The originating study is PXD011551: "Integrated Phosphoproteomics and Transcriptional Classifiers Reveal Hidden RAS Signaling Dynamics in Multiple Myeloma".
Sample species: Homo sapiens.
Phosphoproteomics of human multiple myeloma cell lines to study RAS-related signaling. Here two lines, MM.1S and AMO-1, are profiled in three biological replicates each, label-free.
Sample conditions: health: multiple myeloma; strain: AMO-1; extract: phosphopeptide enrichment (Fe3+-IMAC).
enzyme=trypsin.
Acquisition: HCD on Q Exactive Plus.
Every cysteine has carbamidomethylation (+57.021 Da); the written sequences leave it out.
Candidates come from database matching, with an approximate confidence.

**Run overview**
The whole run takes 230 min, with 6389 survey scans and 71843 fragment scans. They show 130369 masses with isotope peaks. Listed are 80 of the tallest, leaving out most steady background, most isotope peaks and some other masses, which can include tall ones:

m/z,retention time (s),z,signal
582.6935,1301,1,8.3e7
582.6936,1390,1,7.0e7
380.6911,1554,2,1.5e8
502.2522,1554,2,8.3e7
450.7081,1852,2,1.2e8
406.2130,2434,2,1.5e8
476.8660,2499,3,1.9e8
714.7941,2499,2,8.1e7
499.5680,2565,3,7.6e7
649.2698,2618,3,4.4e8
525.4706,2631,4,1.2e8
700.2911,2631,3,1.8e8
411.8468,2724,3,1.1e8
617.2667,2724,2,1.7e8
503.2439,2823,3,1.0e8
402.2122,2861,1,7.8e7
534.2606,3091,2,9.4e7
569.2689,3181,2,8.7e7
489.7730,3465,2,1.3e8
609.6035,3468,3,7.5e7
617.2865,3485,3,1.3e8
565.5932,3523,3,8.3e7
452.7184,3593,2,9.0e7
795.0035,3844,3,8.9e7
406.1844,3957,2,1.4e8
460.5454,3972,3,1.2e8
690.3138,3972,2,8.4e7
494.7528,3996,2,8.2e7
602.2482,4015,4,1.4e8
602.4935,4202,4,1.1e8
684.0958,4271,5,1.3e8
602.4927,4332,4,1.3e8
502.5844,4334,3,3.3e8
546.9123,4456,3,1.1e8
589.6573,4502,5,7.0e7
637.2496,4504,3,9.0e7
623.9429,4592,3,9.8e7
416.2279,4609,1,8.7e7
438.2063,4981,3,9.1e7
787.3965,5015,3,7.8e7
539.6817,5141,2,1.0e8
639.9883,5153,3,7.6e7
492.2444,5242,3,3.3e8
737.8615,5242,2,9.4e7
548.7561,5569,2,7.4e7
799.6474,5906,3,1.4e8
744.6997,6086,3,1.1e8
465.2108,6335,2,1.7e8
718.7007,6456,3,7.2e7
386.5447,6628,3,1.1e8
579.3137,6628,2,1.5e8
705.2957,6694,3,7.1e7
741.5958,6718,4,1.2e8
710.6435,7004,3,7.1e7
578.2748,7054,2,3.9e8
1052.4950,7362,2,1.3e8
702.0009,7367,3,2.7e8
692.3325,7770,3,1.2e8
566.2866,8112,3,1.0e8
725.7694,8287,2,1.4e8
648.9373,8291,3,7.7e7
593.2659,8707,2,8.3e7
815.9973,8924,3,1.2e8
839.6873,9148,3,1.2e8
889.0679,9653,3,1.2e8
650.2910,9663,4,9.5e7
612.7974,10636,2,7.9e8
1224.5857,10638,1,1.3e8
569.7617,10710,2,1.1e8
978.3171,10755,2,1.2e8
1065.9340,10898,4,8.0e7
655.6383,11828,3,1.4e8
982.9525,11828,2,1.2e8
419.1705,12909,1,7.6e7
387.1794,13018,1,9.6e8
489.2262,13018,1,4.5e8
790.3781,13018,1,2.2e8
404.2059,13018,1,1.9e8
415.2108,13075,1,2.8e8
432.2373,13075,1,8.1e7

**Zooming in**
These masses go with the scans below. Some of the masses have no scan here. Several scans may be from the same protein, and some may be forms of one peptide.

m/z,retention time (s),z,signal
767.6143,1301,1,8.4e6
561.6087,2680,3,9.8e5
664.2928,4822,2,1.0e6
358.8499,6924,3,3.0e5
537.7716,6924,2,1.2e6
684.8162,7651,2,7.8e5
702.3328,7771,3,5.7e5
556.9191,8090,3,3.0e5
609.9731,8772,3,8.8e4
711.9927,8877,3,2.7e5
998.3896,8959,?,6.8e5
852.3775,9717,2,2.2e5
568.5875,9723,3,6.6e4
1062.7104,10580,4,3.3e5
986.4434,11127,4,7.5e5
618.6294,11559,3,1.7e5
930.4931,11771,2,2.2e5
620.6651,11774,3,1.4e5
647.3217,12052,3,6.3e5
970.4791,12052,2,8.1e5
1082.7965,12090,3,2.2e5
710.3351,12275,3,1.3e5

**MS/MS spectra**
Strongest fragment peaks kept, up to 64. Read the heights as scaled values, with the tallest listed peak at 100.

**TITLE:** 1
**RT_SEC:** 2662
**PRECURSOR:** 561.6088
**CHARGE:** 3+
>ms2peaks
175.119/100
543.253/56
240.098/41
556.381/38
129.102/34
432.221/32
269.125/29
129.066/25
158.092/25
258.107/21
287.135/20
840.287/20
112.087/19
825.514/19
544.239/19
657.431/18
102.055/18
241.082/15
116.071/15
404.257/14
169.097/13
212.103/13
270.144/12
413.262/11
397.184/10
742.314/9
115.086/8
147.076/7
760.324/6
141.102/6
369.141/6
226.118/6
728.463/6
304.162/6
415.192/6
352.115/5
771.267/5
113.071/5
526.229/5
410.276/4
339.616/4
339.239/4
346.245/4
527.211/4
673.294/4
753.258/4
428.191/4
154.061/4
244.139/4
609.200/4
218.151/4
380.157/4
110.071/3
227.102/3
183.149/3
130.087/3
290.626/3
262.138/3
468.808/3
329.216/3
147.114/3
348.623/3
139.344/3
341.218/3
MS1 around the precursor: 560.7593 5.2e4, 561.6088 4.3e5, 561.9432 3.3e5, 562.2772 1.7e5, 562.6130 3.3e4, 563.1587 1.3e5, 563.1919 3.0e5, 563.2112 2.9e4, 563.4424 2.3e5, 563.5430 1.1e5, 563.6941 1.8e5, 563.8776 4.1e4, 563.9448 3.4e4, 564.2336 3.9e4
Annotation:
- immonium R-NH3, 112.087
- y_1-H2O, 129.102
- y_1-NH3, 130.087
- y_1, 147.114
- y_2, 218.151
- b_2, 244.139
- internal-PAT, 270.144
- y_6(2+), 329.216
- internal-PLK, 339.239
- y_3, 346.245
- b_6-H2O(2+), 348.623
- y_8-H2O(2+), 404.257
- internal-PLKA, 410.276
- y_8(2+), 413.262
- b_4-H3PO4, 428.191
- y_5, 556.381
- b_5-H2O, 609.200
- y_6, 657.431
- b_7-H3PO4, 673.294
- y_7, 728.463
- b_7-H2O, 753.258
- b_8-H3PO4, 760.324
- b_7, 771.267
- y_8, 825.514
- b_8-H2O, 840.287
First choice: RSS(ph)DTSGSPATPLKAK
P(correct): 80%
Close rivals: RS(ph)SDTSGSPATPLKAK [10%]; RSSDT(ph)SGSPATPLKAK [5%]
These differ only in where the modification sits.
From: Amyloid beta A4 precursor protein-binding family B member 1-interacting protein (APBB1IP, Q7Z5R6)

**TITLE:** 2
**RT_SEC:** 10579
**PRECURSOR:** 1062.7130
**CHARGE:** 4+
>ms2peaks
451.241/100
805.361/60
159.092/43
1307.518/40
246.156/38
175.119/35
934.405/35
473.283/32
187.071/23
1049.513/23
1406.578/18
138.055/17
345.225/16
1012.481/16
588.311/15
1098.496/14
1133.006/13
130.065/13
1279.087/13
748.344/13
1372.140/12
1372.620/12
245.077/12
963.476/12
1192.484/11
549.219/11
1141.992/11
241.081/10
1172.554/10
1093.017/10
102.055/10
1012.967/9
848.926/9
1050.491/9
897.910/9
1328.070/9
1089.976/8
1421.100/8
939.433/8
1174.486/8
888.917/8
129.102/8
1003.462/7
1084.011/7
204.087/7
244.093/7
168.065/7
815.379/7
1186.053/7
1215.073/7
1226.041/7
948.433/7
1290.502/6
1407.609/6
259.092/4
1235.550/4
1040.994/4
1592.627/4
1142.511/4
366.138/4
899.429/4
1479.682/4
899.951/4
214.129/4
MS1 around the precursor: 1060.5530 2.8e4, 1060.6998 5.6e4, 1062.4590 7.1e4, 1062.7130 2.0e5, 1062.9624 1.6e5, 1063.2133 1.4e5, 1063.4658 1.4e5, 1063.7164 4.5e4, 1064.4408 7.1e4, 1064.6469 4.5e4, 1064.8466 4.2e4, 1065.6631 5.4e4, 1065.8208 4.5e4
Annotation:
- immonium E, 102.055
- immonium W, 159.092
- y_1, 175.119
- internal-GE, 187.071
- b_2, 214.129
- internal-EE-H2O, 241.081
- internal-DQ, 244.093
- internal-DE, 245.077
- y_2, 246.156
- internal-EE, 259.092
- y_3, 345.225
- b_5-H3PO4, 451.241
- y_4, 473.283
- b_5, 549.219
- y_5, 588.311
- y_6, 748.344
- y_7, 805.361
- b_16-H2O(2+), 815.379
- b_17-H3PO4(2+), 848.926
- b_17-H2O(2+), 888.917
- b_17(2+), 897.910
- b_9, 899.429
- y_8, 934.405
- b_18-H2O(2+), 939.433
- b_18(2+), 948.433
- b_19-H3PO4(2+), 963.476
- b_19-H2O(2+), 1003.462
- b_19(2+), 1012.481
- b_20(2+), 1040.994
- b_21-H3PO4(2+), 1049.513
- b_21-NH3(2+), 1089.976
- b_22-H3PO4(2+), 1093.017
- b_21(2+), 1098.496
- b_22-H2O(2+), 1133.006
- b_22(2+), 1141.992
- y_10-H2O, 1174.486
- b_23-H3PO4(2+), 1186.053
- y_10, 1192.484
- b_23-H2O(2+), 1226.041
- b_25-H3PO4(2+), 1279.087
- y_11-NH3, 1290.502
- y_11, 1307.518
- b_25(2+), 1328.070
- b_27-H3PO4(2+), 1372.140
- y_12, 1406.578
- b_27(2+), 1421.100
- y_14, 1592.627
First choice: RGPGT(ph)PGPVARPSYSSFTQGDSWGEGEVDEEEGCDQVAR picked at isotope +1
P(correct): 95%
From: ADP-ribosylation factor-like protein 6-interacting protein 6 (ARL6IP6, Q8N6S5)

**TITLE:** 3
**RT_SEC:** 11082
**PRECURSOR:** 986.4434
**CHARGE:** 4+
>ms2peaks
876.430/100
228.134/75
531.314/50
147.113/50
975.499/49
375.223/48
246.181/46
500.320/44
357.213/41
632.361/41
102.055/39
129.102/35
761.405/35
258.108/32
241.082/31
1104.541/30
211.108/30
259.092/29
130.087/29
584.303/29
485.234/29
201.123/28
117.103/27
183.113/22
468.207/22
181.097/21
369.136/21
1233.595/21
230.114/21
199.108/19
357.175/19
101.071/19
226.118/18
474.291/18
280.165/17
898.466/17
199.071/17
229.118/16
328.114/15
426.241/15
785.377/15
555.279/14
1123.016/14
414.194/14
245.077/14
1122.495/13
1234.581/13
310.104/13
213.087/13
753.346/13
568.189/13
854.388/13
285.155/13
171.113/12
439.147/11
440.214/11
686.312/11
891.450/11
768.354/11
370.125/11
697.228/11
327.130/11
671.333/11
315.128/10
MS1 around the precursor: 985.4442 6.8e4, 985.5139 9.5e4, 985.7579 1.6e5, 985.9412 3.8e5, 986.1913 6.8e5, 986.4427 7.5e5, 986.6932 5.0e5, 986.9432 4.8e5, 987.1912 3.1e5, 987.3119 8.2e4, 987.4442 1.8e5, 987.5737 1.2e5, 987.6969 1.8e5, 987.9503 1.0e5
Annotation: no assignments
First choice: not identified

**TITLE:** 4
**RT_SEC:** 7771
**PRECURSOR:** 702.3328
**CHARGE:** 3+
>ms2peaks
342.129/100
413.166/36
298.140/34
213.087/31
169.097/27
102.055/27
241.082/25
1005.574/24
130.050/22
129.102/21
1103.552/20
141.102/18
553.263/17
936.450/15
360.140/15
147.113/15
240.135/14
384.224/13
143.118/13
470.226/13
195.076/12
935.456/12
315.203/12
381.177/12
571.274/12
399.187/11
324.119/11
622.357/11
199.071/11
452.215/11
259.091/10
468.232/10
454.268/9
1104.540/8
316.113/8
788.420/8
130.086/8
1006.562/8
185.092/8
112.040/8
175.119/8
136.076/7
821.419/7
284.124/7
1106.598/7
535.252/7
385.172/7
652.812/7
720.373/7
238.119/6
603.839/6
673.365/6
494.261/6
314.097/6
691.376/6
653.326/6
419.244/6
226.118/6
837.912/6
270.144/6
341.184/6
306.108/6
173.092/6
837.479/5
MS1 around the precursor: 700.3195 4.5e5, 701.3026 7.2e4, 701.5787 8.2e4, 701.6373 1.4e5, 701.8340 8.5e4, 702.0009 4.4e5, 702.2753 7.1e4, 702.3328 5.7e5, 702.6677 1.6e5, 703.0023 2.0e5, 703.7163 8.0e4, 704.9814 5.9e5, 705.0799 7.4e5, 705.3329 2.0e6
Annotation:
- a_1, 102.055
- y_1-H2O, 129.102
- y_1-NH3, 130.086
- y_1, 147.113
- b_3, 316.113
- y_15(2+), 837.912
First choice: EGEDGDQPTTPPKPLKTS(ph)K
P(correct): 50%
From: DNA ligase 1 (LIG1, P18858), if the peptide is right

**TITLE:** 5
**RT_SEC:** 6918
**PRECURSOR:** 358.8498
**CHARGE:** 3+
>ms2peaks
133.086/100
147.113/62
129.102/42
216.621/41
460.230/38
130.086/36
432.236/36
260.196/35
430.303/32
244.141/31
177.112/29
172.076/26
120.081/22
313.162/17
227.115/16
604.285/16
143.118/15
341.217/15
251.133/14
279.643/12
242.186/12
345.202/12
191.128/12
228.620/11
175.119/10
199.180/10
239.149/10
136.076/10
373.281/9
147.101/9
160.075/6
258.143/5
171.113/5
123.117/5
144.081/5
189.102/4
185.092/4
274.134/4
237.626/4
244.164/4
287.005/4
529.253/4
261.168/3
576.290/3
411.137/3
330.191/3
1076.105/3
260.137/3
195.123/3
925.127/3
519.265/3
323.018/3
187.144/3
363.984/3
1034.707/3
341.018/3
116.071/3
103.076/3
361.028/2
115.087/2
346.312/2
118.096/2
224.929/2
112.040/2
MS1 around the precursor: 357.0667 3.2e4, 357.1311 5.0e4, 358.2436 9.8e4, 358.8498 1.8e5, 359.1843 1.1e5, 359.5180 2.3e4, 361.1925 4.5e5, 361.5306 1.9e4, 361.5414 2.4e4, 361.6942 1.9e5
Annotation:
- immonium F, 120.081
- y_1-H2O, 129.102
- y_1-NH3, 130.086
- y_1, 147.113
- y_3(2+), 187.144
- b_2-NH3, 227.115
- y_2-H2O, 242.186
- b_2, 244.141
- internal-SGL, 258.143
- y_2, 260.196
- b_5-H3PO4(2+), 274.134
- b_3-H3PO4, 313.162
- y_3, 373.281
- b_3, 411.137
- y_4, 430.303
- b_4-H3PO4, 460.230
- b_6-H3PO4, 604.285
First choice: SRS(ph)FSGLIK
P(correct): 98%
From: Rho GTPase-activating protein 19 (ARHGAP19, Q14CB8)

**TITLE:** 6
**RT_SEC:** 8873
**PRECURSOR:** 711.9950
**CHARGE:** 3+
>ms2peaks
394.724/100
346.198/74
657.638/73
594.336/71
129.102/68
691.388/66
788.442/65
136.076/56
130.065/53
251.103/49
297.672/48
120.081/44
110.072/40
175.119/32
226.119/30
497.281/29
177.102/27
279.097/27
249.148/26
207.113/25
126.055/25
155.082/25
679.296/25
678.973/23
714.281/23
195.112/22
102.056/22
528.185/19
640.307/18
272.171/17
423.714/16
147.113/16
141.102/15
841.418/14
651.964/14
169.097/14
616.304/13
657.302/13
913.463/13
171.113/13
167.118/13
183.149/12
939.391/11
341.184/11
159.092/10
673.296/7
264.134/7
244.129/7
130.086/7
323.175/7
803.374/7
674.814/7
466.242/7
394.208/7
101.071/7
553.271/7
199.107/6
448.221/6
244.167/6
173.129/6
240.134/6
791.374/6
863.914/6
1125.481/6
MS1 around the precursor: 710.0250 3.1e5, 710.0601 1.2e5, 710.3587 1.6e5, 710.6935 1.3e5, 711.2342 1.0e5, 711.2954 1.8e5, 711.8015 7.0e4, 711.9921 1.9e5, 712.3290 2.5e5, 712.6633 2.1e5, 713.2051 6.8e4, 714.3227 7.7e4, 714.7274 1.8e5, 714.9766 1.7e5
Annotation:
- immonium Q, 101.071
- immonium E, 102.056
- immonium Y, 136.076
- internal-PA-CO, 141.102
- internal-PG, 155.082
- internal-PP-CO, 167.118
- internal-PA, 169.097
- y_1, 175.119
- internal-PP, 195.112
- internal-PQ, 226.119
- y_4(2+), 249.148
- a_2, 251.103
- b_2, 279.097
- y_5(2+), 297.672
- y_6(2+), 346.198
- internal-PAPGA, 394.208
- y_7(2+), 394.724
- y_4, 497.281
- y_5, 594.336
- y_6, 691.388
- y_7, 788.442
- y_17(2+), 863.914
First choice: DYEPPSPS(ph)PAPGAPPPPPQR
P(correct): 60%
Close rivals: DYEPPS(ph)PSPAPGAPPPPPQR [30%]
These differ only in where the modification sits.
From: Afadin (AFDN, P55196)

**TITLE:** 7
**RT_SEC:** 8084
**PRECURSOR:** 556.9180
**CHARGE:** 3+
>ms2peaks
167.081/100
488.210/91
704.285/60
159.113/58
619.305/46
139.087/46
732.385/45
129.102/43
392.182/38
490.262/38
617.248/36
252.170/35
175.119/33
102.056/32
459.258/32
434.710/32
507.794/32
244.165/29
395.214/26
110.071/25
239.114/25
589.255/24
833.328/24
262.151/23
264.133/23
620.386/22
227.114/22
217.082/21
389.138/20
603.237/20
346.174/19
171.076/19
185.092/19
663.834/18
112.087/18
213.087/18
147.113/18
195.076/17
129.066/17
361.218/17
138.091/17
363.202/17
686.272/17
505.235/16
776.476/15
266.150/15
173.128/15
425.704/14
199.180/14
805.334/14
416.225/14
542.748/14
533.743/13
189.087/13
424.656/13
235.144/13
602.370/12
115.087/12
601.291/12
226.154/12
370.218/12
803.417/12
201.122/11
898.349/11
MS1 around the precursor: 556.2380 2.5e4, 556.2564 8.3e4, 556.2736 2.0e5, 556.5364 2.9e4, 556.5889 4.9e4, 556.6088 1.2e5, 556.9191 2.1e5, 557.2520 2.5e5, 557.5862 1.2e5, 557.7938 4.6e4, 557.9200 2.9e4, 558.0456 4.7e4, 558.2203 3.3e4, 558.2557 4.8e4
Annotation:
- immonium E, 102.056
- immonium H, 110.071
- immonium R-NH3, 112.087
- y_1, 175.119
- y_2, 262.151
- y_3, 361.218
- b_6-H2O(2+), 389.138
- b_7-H2O(2+), 424.656
- y_4, 490.262
- y_5-H2O, 601.291
- y_5, 619.305
- y_6, 732.385
- y_7, 803.417
First choice: QFS(ph)HTNAALEEVSR
P(correct): 60%
Close rivals: QFSHT(ph)NAALEEVSR [35%]
These differ only in where the modification sits.
From: Reticulon-3 (RTN3, O95197)

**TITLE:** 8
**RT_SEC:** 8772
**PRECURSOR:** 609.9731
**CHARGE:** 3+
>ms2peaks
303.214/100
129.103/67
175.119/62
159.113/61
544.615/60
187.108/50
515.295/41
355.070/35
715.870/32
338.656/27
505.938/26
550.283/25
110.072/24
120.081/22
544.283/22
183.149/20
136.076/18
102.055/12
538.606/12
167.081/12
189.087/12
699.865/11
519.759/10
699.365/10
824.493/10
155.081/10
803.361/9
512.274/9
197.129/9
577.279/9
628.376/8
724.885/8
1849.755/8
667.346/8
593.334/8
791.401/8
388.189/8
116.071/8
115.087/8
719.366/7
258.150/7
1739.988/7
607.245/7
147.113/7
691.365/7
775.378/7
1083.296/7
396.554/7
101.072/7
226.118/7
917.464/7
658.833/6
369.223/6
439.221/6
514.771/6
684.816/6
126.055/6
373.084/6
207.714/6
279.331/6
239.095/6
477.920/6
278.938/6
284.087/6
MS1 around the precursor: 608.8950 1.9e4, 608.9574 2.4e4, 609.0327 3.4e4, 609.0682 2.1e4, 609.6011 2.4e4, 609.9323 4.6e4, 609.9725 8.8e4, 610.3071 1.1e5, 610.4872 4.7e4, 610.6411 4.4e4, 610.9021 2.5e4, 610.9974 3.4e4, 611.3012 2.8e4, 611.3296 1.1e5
Annotation:
- a_2, 159.113
- y_1, 175.119
- b_2, 187.108
- y_4(2+), 258.150
- y_2, 303.214
- y_4, 515.295
- y_5, 628.376
- y_13-H3PO4(2+), 667.346
- y_14-H3PO4(2+), 715.870
- y_7, 824.493
First choice: SVLPPDGNGS(ph)PVLPDKR
P(correct): 99%
From: ADP-ribosylation factor-like protein 6-interacting protein 6 (ARL6IP6, Q8N6S5)

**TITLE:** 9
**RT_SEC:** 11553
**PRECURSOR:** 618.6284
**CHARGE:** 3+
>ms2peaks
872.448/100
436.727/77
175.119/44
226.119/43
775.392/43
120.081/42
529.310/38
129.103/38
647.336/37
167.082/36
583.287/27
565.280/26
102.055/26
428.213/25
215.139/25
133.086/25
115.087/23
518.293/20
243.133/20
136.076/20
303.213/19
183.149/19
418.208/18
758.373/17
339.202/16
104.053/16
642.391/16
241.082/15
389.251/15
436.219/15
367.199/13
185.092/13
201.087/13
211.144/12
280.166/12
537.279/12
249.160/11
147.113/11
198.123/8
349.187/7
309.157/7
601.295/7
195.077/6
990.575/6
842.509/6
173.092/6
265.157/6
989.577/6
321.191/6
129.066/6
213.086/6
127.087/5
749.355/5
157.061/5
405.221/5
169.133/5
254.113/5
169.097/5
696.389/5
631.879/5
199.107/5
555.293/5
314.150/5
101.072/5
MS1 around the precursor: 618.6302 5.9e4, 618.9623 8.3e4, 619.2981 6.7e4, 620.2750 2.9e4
Annotation:
- immonium Q, 101.072
- immonium E, 102.055
- immonium F, 120.081
- b_2-H3PO4, 157.061
- y_1, 175.119
- b_3-H3PO4, 254.113
- b_4-H3PO4, 367.199
- y_3, 389.251
- y_7-NH3(2+), 428.213
- y_7(2+), 436.727
- y_4, 518.293
- b_6-H3PO4, 601.295
- y_5, 647.336
- y_6-NH3, 758.373
- y_6, 775.392
- y_7, 872.448
First choice: SS(ph)PLSFPSVPQEETLR
P(correct): 65%
Close rivals: S(ph)SPLSFPSVPQEETLR [15%]; SSPLS(ph)FPSVPQEETLR [10%]; SSPLSFPS(ph)VPQEETLR [5%]
These differ only in where the modification sits.
From: Zinc finger protein 777 (ZNF777, Q9ULD5)

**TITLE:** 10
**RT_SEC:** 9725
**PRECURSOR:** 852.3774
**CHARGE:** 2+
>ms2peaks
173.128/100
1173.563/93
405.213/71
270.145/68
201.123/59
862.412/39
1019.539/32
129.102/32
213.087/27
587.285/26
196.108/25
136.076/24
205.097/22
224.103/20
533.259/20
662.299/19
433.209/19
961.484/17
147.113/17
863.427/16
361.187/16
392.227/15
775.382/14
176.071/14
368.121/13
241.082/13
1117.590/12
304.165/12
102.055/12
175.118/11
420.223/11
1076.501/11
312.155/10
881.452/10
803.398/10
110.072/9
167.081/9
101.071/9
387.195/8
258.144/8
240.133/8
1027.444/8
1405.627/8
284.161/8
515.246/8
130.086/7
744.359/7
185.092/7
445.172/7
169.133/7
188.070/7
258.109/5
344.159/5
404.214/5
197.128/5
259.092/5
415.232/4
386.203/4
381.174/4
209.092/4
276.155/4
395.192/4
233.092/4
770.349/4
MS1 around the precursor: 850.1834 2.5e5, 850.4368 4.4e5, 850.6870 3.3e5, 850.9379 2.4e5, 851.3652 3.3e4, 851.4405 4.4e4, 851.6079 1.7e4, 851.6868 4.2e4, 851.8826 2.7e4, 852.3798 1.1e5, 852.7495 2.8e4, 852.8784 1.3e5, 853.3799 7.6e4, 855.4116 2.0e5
Annotation:
- immonium Q, 101.071
- immonium E, 102.055
- y_1-H2O, 129.102
- y_1-NH3, 130.086
- immonium Y, 136.076
- y_1, 147.113
- a_2, 173.128
- internal-PD-CO, 185.092
- b_2, 201.123
- internal-PD, 213.087
- internal-EE-H2O, 241.082
- internal-EQ, 258.109
- y_2-H2O, 258.144
- internal-EE, 259.092
- b_3-H3PO4, 270.145
- y_2, 276.155
- internal-PDV, 312.155
- b_3, 368.121
- y_3-H2O, 386.203
- y_3, 404.214
- b_4-H3PO4, 433.209
- y_4-H2O, 515.246
- y_4, 533.259
- y_10(2+), 587.285
- y_5, 662.299
- b_7-H3PO4, 744.359
- y_6, 775.382
- y_7, 862.412
- y_8, 961.484
- y_9, 1076.501
- y_10, 1173.563
First choice: TVS(ph)YPDVSLEEQEK
P(correct): 99%
From: Ski-like protein (SKIL, P12757)

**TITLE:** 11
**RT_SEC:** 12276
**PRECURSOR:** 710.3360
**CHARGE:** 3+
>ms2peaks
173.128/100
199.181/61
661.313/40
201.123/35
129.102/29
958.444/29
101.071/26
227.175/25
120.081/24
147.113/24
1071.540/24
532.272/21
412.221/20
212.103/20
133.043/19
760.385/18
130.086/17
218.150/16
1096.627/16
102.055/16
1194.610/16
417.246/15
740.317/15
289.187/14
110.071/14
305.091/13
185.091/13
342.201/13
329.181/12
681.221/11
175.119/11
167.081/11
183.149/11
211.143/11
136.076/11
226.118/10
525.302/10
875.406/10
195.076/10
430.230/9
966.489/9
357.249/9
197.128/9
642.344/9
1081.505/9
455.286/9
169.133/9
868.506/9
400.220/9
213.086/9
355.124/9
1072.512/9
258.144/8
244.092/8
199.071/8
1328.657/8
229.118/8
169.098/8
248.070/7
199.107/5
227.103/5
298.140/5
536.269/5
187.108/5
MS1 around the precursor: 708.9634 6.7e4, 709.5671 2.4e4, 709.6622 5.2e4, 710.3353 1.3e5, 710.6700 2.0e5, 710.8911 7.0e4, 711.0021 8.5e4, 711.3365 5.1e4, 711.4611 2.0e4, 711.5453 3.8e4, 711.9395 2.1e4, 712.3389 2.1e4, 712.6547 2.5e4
Annotation:
- immonium Q, 101.071
- immonium E, 102.055
- y_1-H2O, 129.102
- y_1-NH3, 130.086
- immonium C(cam), 133.043
- y_1, 147.113
- a_2, 173.128
- internal-LL-CO, 199.181
- b_2, 201.123
- y_2, 218.150
- internal-LL, 227.175
- internal-VE, 229.118
- internal-DQ, 244.092
- internal-CS, 248.070
- internal-SGL, 258.144
- y_3, 289.187
- internal-CSG, 305.091
- b_3, 329.181
- y_4-NH3, 400.220
- b_4-H2O, 412.221
- y_4, 417.246
- b_4, 430.230
- b_5-H2O, 525.302
- y_5, 532.272
- y_10-H3PO4(2+), 536.269
- y_6, 661.313
- y_7, 760.385
- y_8, 875.406
- y_9-H3PO4, 958.444
- y_10-H3PO4, 1071.540
- y_13-H3PO4, 1328.657
First choice: SIQTICSGLLT(ph)DVEDQAAK
P(correct): 98%
From: Lysine-specific demethylase RSBN1L (RSBN1L, Q6PCB5)

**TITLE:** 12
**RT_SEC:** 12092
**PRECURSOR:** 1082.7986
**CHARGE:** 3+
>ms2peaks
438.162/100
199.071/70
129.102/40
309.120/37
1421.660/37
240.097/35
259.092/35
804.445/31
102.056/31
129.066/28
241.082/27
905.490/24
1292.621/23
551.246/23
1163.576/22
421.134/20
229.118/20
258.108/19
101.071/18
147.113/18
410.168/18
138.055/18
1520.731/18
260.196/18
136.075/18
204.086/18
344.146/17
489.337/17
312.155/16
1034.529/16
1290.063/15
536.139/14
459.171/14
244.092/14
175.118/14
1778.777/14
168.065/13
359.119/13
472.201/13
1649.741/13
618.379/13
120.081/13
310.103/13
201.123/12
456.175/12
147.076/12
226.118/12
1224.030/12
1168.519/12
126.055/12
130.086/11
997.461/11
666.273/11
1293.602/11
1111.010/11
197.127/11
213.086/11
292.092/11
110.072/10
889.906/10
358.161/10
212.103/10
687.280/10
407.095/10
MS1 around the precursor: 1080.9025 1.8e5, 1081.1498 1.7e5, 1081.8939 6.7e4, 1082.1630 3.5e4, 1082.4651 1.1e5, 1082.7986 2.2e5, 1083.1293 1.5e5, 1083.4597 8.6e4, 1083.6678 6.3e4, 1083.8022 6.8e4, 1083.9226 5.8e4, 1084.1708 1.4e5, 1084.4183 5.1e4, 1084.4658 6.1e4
Annotation:
- immonium Q, 101.071
- a_1, 102.056
- y_1-H2O, 129.102
- y_1-NH3, 130.086
- y_1, 147.113
- b_2-H2O, 240.097
- b_2-NH3, 241.082
- b_2, 258.108
- y_2, 260.196
- internal-DLD, 344.146
- internal-ELD, 358.161
- internal-DQD, 359.119
- b_3-H2O, 407.095
- b_4-H3PO4, 456.175
- internal-DLDD, 459.171
- internal-LDQD, 472.201
- y_4, 489.337
- b_4-H2O, 536.139
- y_5, 618.379
- y_7, 804.445
- y_15(2+), 889.906
- y_8, 905.490
- y_9, 1034.529
- y_19(2+), 1111.010
- y_10, 1163.576
- y_20(2+), 1168.519
- y_21-NH3(2+), 1224.030
- y_22(2+), 1290.063
- y_11, 1292.621
- y_12, 1421.660
- y_13, 1520.731
First choice: EQS(ph)ELDQDLDDVEEVEEEETGEETKLK picked at isotope +1
P(correct): 99%
From: Nucleosome assembly protein 1-like 1 (NAP1L1, P55209)

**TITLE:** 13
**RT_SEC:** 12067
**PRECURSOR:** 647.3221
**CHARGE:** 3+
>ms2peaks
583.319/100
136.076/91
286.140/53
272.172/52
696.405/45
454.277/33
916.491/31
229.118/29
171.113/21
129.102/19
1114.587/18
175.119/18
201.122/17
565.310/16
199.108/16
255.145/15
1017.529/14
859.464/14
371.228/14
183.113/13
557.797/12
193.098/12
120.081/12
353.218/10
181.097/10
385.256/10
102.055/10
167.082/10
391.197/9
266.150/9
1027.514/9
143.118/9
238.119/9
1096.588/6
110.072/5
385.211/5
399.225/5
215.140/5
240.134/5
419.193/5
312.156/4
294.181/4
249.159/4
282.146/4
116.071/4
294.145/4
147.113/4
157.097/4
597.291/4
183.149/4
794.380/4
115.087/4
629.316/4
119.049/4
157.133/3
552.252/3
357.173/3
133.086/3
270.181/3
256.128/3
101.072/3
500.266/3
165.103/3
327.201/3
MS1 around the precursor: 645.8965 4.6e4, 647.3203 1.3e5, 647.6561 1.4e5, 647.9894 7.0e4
Annotation:
- immonium E, 102.055
- immonium Y, 136.076
- internal-GL-CO, 143.118
- internal-GL, 171.113
- y_1, 175.119
- internal-TP-H2O, 181.097
- internal-TP, 199.108
- a_2, 201.122
- b_2, 229.118
- internal-PTG-H2O, 238.119
- y_2-NH3, 255.145
- internal-PTG, 256.128
- internal-GLV, 270.181
- y_2, 272.172
- b_3, 286.140
- a_4, 371.228
- y_3, 385.256
- b_4, 399.225
- internal-PTGY, 419.193
- y_4-H3PO4, 454.277
- y_4, 552.252
- y_10-H3PO4(2+), 557.797
- y_5-H3PO4, 583.319
- y_6-H3PO4, 696.405
- y_6, 794.380
- y_7-H3PO4, 859.464
- y_8-H3PO4, 916.491
- y_9-H3PO4, 1017.529
- y_10-H3PO4, 1114.587
First choice: LDGLVETPTGYIES(ph)LPR
P(correct): 99%
From: Nucleosome assembly protein 1-like 1 (NAP1L1, P55209)

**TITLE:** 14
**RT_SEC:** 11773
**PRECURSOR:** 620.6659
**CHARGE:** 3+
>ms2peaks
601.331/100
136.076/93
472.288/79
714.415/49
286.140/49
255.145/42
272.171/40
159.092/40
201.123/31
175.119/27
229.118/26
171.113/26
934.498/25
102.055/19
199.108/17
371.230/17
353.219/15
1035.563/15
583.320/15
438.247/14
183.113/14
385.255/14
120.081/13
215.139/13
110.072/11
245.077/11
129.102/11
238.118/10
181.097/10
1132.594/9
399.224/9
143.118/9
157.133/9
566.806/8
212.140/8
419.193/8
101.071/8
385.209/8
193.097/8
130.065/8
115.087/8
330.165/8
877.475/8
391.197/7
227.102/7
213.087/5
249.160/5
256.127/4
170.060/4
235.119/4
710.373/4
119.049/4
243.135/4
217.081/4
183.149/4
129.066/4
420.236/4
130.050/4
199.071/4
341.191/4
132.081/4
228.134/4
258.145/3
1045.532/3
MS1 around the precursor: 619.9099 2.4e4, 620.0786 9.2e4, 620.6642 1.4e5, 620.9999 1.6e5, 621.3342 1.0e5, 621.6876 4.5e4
Compared with scan 13, this peptide measures about 79.97 Da lighter. The peaks in common include scan 13's b_2, b_3, b_4, y_1, y_2 and y_3. Moved by the same mass: that scan's y_4 to 472.288, y_6 to 714.415.
Annotation:
- immonium E, 102.055
- immonium Y, 136.076
- internal-GL-CO, 143.118
- internal-GL, 171.113
- y_1, 175.119
- internal-TP-H2O, 181.097
- internal-ES-H2O, 199.071
- internal-TP, 199.108
- a_2, 201.123
- internal-IE-CO, 215.139
- internal-ES, 217.081
- y_4-NH3(2+), 228.134
- b_2, 229.118
- internal-PTG-H2O, 238.118
- internal-IE, 243.135
- y_2-NH3, 255.145
- internal-PTG, 256.127
- a_3, 258.145
- y_2, 272.171
- b_3, 286.140
- internal-VET, 330.165
- a_4, 371.230
- internal-DGLV, 385.209
- y_3, 385.255
- b_4, 399.224
- internal-PTGY, 419.193
- y_4, 472.288
- y_10(2+), 566.806
- y_5-H2O, 583.320
- y_5, 601.331
- b_7-H2O, 710.373
- y_6, 714.415
- y_7, 877.475
- y_8, 934.498
- y_10, 1132.594
First choice: LDGLVETPTGYIESLPR
P(correct): 99%
From: Nucleosome assembly protein 1-like 1 (NAP1L1, P55209)

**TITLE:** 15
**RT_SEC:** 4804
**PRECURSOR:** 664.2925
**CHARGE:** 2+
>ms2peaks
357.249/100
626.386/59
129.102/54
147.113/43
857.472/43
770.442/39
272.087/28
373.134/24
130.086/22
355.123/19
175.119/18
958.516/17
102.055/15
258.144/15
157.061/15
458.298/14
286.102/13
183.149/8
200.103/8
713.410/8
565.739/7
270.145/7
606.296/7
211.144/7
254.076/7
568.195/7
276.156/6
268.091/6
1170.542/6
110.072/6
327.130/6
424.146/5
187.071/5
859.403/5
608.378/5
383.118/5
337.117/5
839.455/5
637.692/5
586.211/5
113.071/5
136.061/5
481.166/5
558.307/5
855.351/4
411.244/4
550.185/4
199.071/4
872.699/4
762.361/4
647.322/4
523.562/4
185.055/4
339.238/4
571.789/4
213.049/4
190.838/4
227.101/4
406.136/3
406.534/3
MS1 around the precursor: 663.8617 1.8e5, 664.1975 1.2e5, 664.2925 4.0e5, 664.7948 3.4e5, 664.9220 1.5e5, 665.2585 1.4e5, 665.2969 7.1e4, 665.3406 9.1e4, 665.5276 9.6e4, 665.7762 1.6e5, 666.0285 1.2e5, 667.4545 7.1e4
Annotation:
- y_1-H2O, 129.102
- y_1-NH3, 130.086
- y_1, 147.113
- b_2-H3PO4, 157.061
- internal-PL-CO, 183.149
- internal-PL, 211.144
- internal-PAT, 270.145
- b_3-H3PO4, 272.087
- y_3-H2O, 339.238
- y_3, 357.249
- b_4-H3PO4, 373.134
- y_4, 458.298
- y_12-H3PO4(2+), 571.789
- y_6-H2O, 608.378
- y_6, 626.386
- y_7, 713.410
- y_8, 770.442
- y_9-H2O, 839.455
- y_9, 857.472
- y_10, 958.516
First choice: SS(ph)DTSGSPATPLK
P(correct): 90%
Close rivals: S(ph)SDTSGSPATPLK [10%]
These differ only in where the modification sits.
From: Amyloid beta A4 precursor protein-binding family B member 1-interacting protein (APBB1IP, Q7Z5R6)

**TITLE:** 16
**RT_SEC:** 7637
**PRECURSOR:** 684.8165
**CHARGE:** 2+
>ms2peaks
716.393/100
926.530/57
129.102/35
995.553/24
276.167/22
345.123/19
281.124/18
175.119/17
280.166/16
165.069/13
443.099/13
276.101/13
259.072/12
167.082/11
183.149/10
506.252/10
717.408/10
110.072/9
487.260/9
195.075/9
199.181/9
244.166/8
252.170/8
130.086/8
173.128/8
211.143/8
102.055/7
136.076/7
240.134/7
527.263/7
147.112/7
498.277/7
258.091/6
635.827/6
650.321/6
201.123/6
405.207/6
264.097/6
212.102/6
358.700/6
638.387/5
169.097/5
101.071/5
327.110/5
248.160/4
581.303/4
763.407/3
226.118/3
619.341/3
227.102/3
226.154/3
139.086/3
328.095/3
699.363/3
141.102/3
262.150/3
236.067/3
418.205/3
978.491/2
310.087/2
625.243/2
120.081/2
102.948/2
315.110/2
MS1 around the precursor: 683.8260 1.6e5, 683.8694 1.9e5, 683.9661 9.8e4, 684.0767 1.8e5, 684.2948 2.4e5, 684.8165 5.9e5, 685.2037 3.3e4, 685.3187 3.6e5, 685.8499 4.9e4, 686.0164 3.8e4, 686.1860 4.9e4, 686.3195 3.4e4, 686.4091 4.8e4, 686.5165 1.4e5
Annotation:
- immonium Q, 101.071
- immonium E, 102.055
- y_1, 175.119
- internal-PI-CO, 183.149
- internal-PI, 211.143
- b_2-CH4SO, 212.102
- b_2-H2O, 258.091
- b_2-NH3, 259.072
- b_2, 276.101
- y_2, 276.167
- b_3-H3PO4, 345.123
- y_6(2+), 358.700
- y_3, 405.207
- b_3, 443.099
- y_9-H3PO4(2+), 498.277
- y_4, 506.252
- y_5, 619.341
- precursor-H3PO4(2+), 635.827
- y_6-NH3, 699.363
- y_6, 716.393
- y_8, 926.530
- y_9-H3PO4, 995.553
First choice: M(ox)QS(ph)PIPLTETR
P(correct): 99%
From: Cytoplasmic tRNA 2-thiolation protein 2 (CTU2, Q2VPK5)

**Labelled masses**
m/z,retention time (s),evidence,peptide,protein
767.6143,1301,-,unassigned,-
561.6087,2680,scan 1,RSS(ph)DTSGSPATPLKAK (site uncertain),APBB1IP
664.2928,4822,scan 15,SS(ph)DTSGSPATPLK (site uncertain),APBB1IP
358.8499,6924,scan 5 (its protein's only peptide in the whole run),SRS(ph)FSGLIK,ARHGAP19 (rests on one peptide)
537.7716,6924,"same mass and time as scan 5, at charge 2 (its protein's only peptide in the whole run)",SRS(ph)FSGLIK,ARHGAP19 (rests on one peptide)
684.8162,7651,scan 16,M(ox)QS(ph)PIPLTETR,CTU2
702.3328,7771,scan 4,EGEDGDQPTTPPKPLKTS(ph)K (uncertain),"LIG1, if the peptide is right"
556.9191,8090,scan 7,QFS(ph)HTNAALEEVSR (site uncertain),RTN3
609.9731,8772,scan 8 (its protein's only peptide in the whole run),SVLPPDGNGS(ph)PVLPDKR,ARL6IP6 (rests on one peptide)
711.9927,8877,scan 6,DYEPPSPS(ph)PAPGAPPPPPQR (site uncertain),AFDN
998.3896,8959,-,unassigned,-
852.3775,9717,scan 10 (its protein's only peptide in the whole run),TVS(ph)YPDVSLEEQEK,SKIL (rests on one peptide)
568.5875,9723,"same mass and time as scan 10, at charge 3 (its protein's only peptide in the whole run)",TVS(ph)YPDVSLEEQEK,SKIL (rests on one peptide)
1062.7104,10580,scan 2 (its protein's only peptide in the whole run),RGPGT(ph)PGPVARPSYSSFTQGDSWGEGEVDEEEGCDQVAR picked at isotope +1,ARL6IP6 (rests on one peptide)
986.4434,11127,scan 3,unassigned,-
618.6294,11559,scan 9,SS(ph)PLSFPSVPQEETLR (site uncertain),ZNF777
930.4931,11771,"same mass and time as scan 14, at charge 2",LDGLVETPTGYIESLPR,NAP1L1
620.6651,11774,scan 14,LDGLVETPTGYIESLPR,NAP1L1
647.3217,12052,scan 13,LDGLVETPTGYIES(ph)LPR,NAP1L1
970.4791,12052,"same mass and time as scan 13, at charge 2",LDGLVETPTGYIES(ph)LPR,NAP1L1
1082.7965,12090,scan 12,EQS(ph)ELDQDLDDVEEVEEEETGEETKLK picked at isotope +1,NAP1L1
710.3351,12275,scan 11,SIQTICSGLLT(ph)DVEDQAAK,RSBN1L

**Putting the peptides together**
- Scans 1 and 15: 2 peptides of Amyloid beta A4 precursor protein-binding family B member 1-interacting protein (APBB1IP, Q7Z5R6). These scans cover residues 524-539 of its 666 residues.
- Scans 2 and 8: 2 peptides of ADP-ribosylation factor-like protein 6-interacting protein 6 (ARL6IP6, Q8N6S5). These scans cover residues 15-53 and 71-87 of its 226 residues.
- Scans 12, 13 and 14: 2 peptides of Nucleosome assembly protein 1-like 1 (NAP1L1, P55209). These scans cover residues 8-34 and 56-72 of its 391 residues.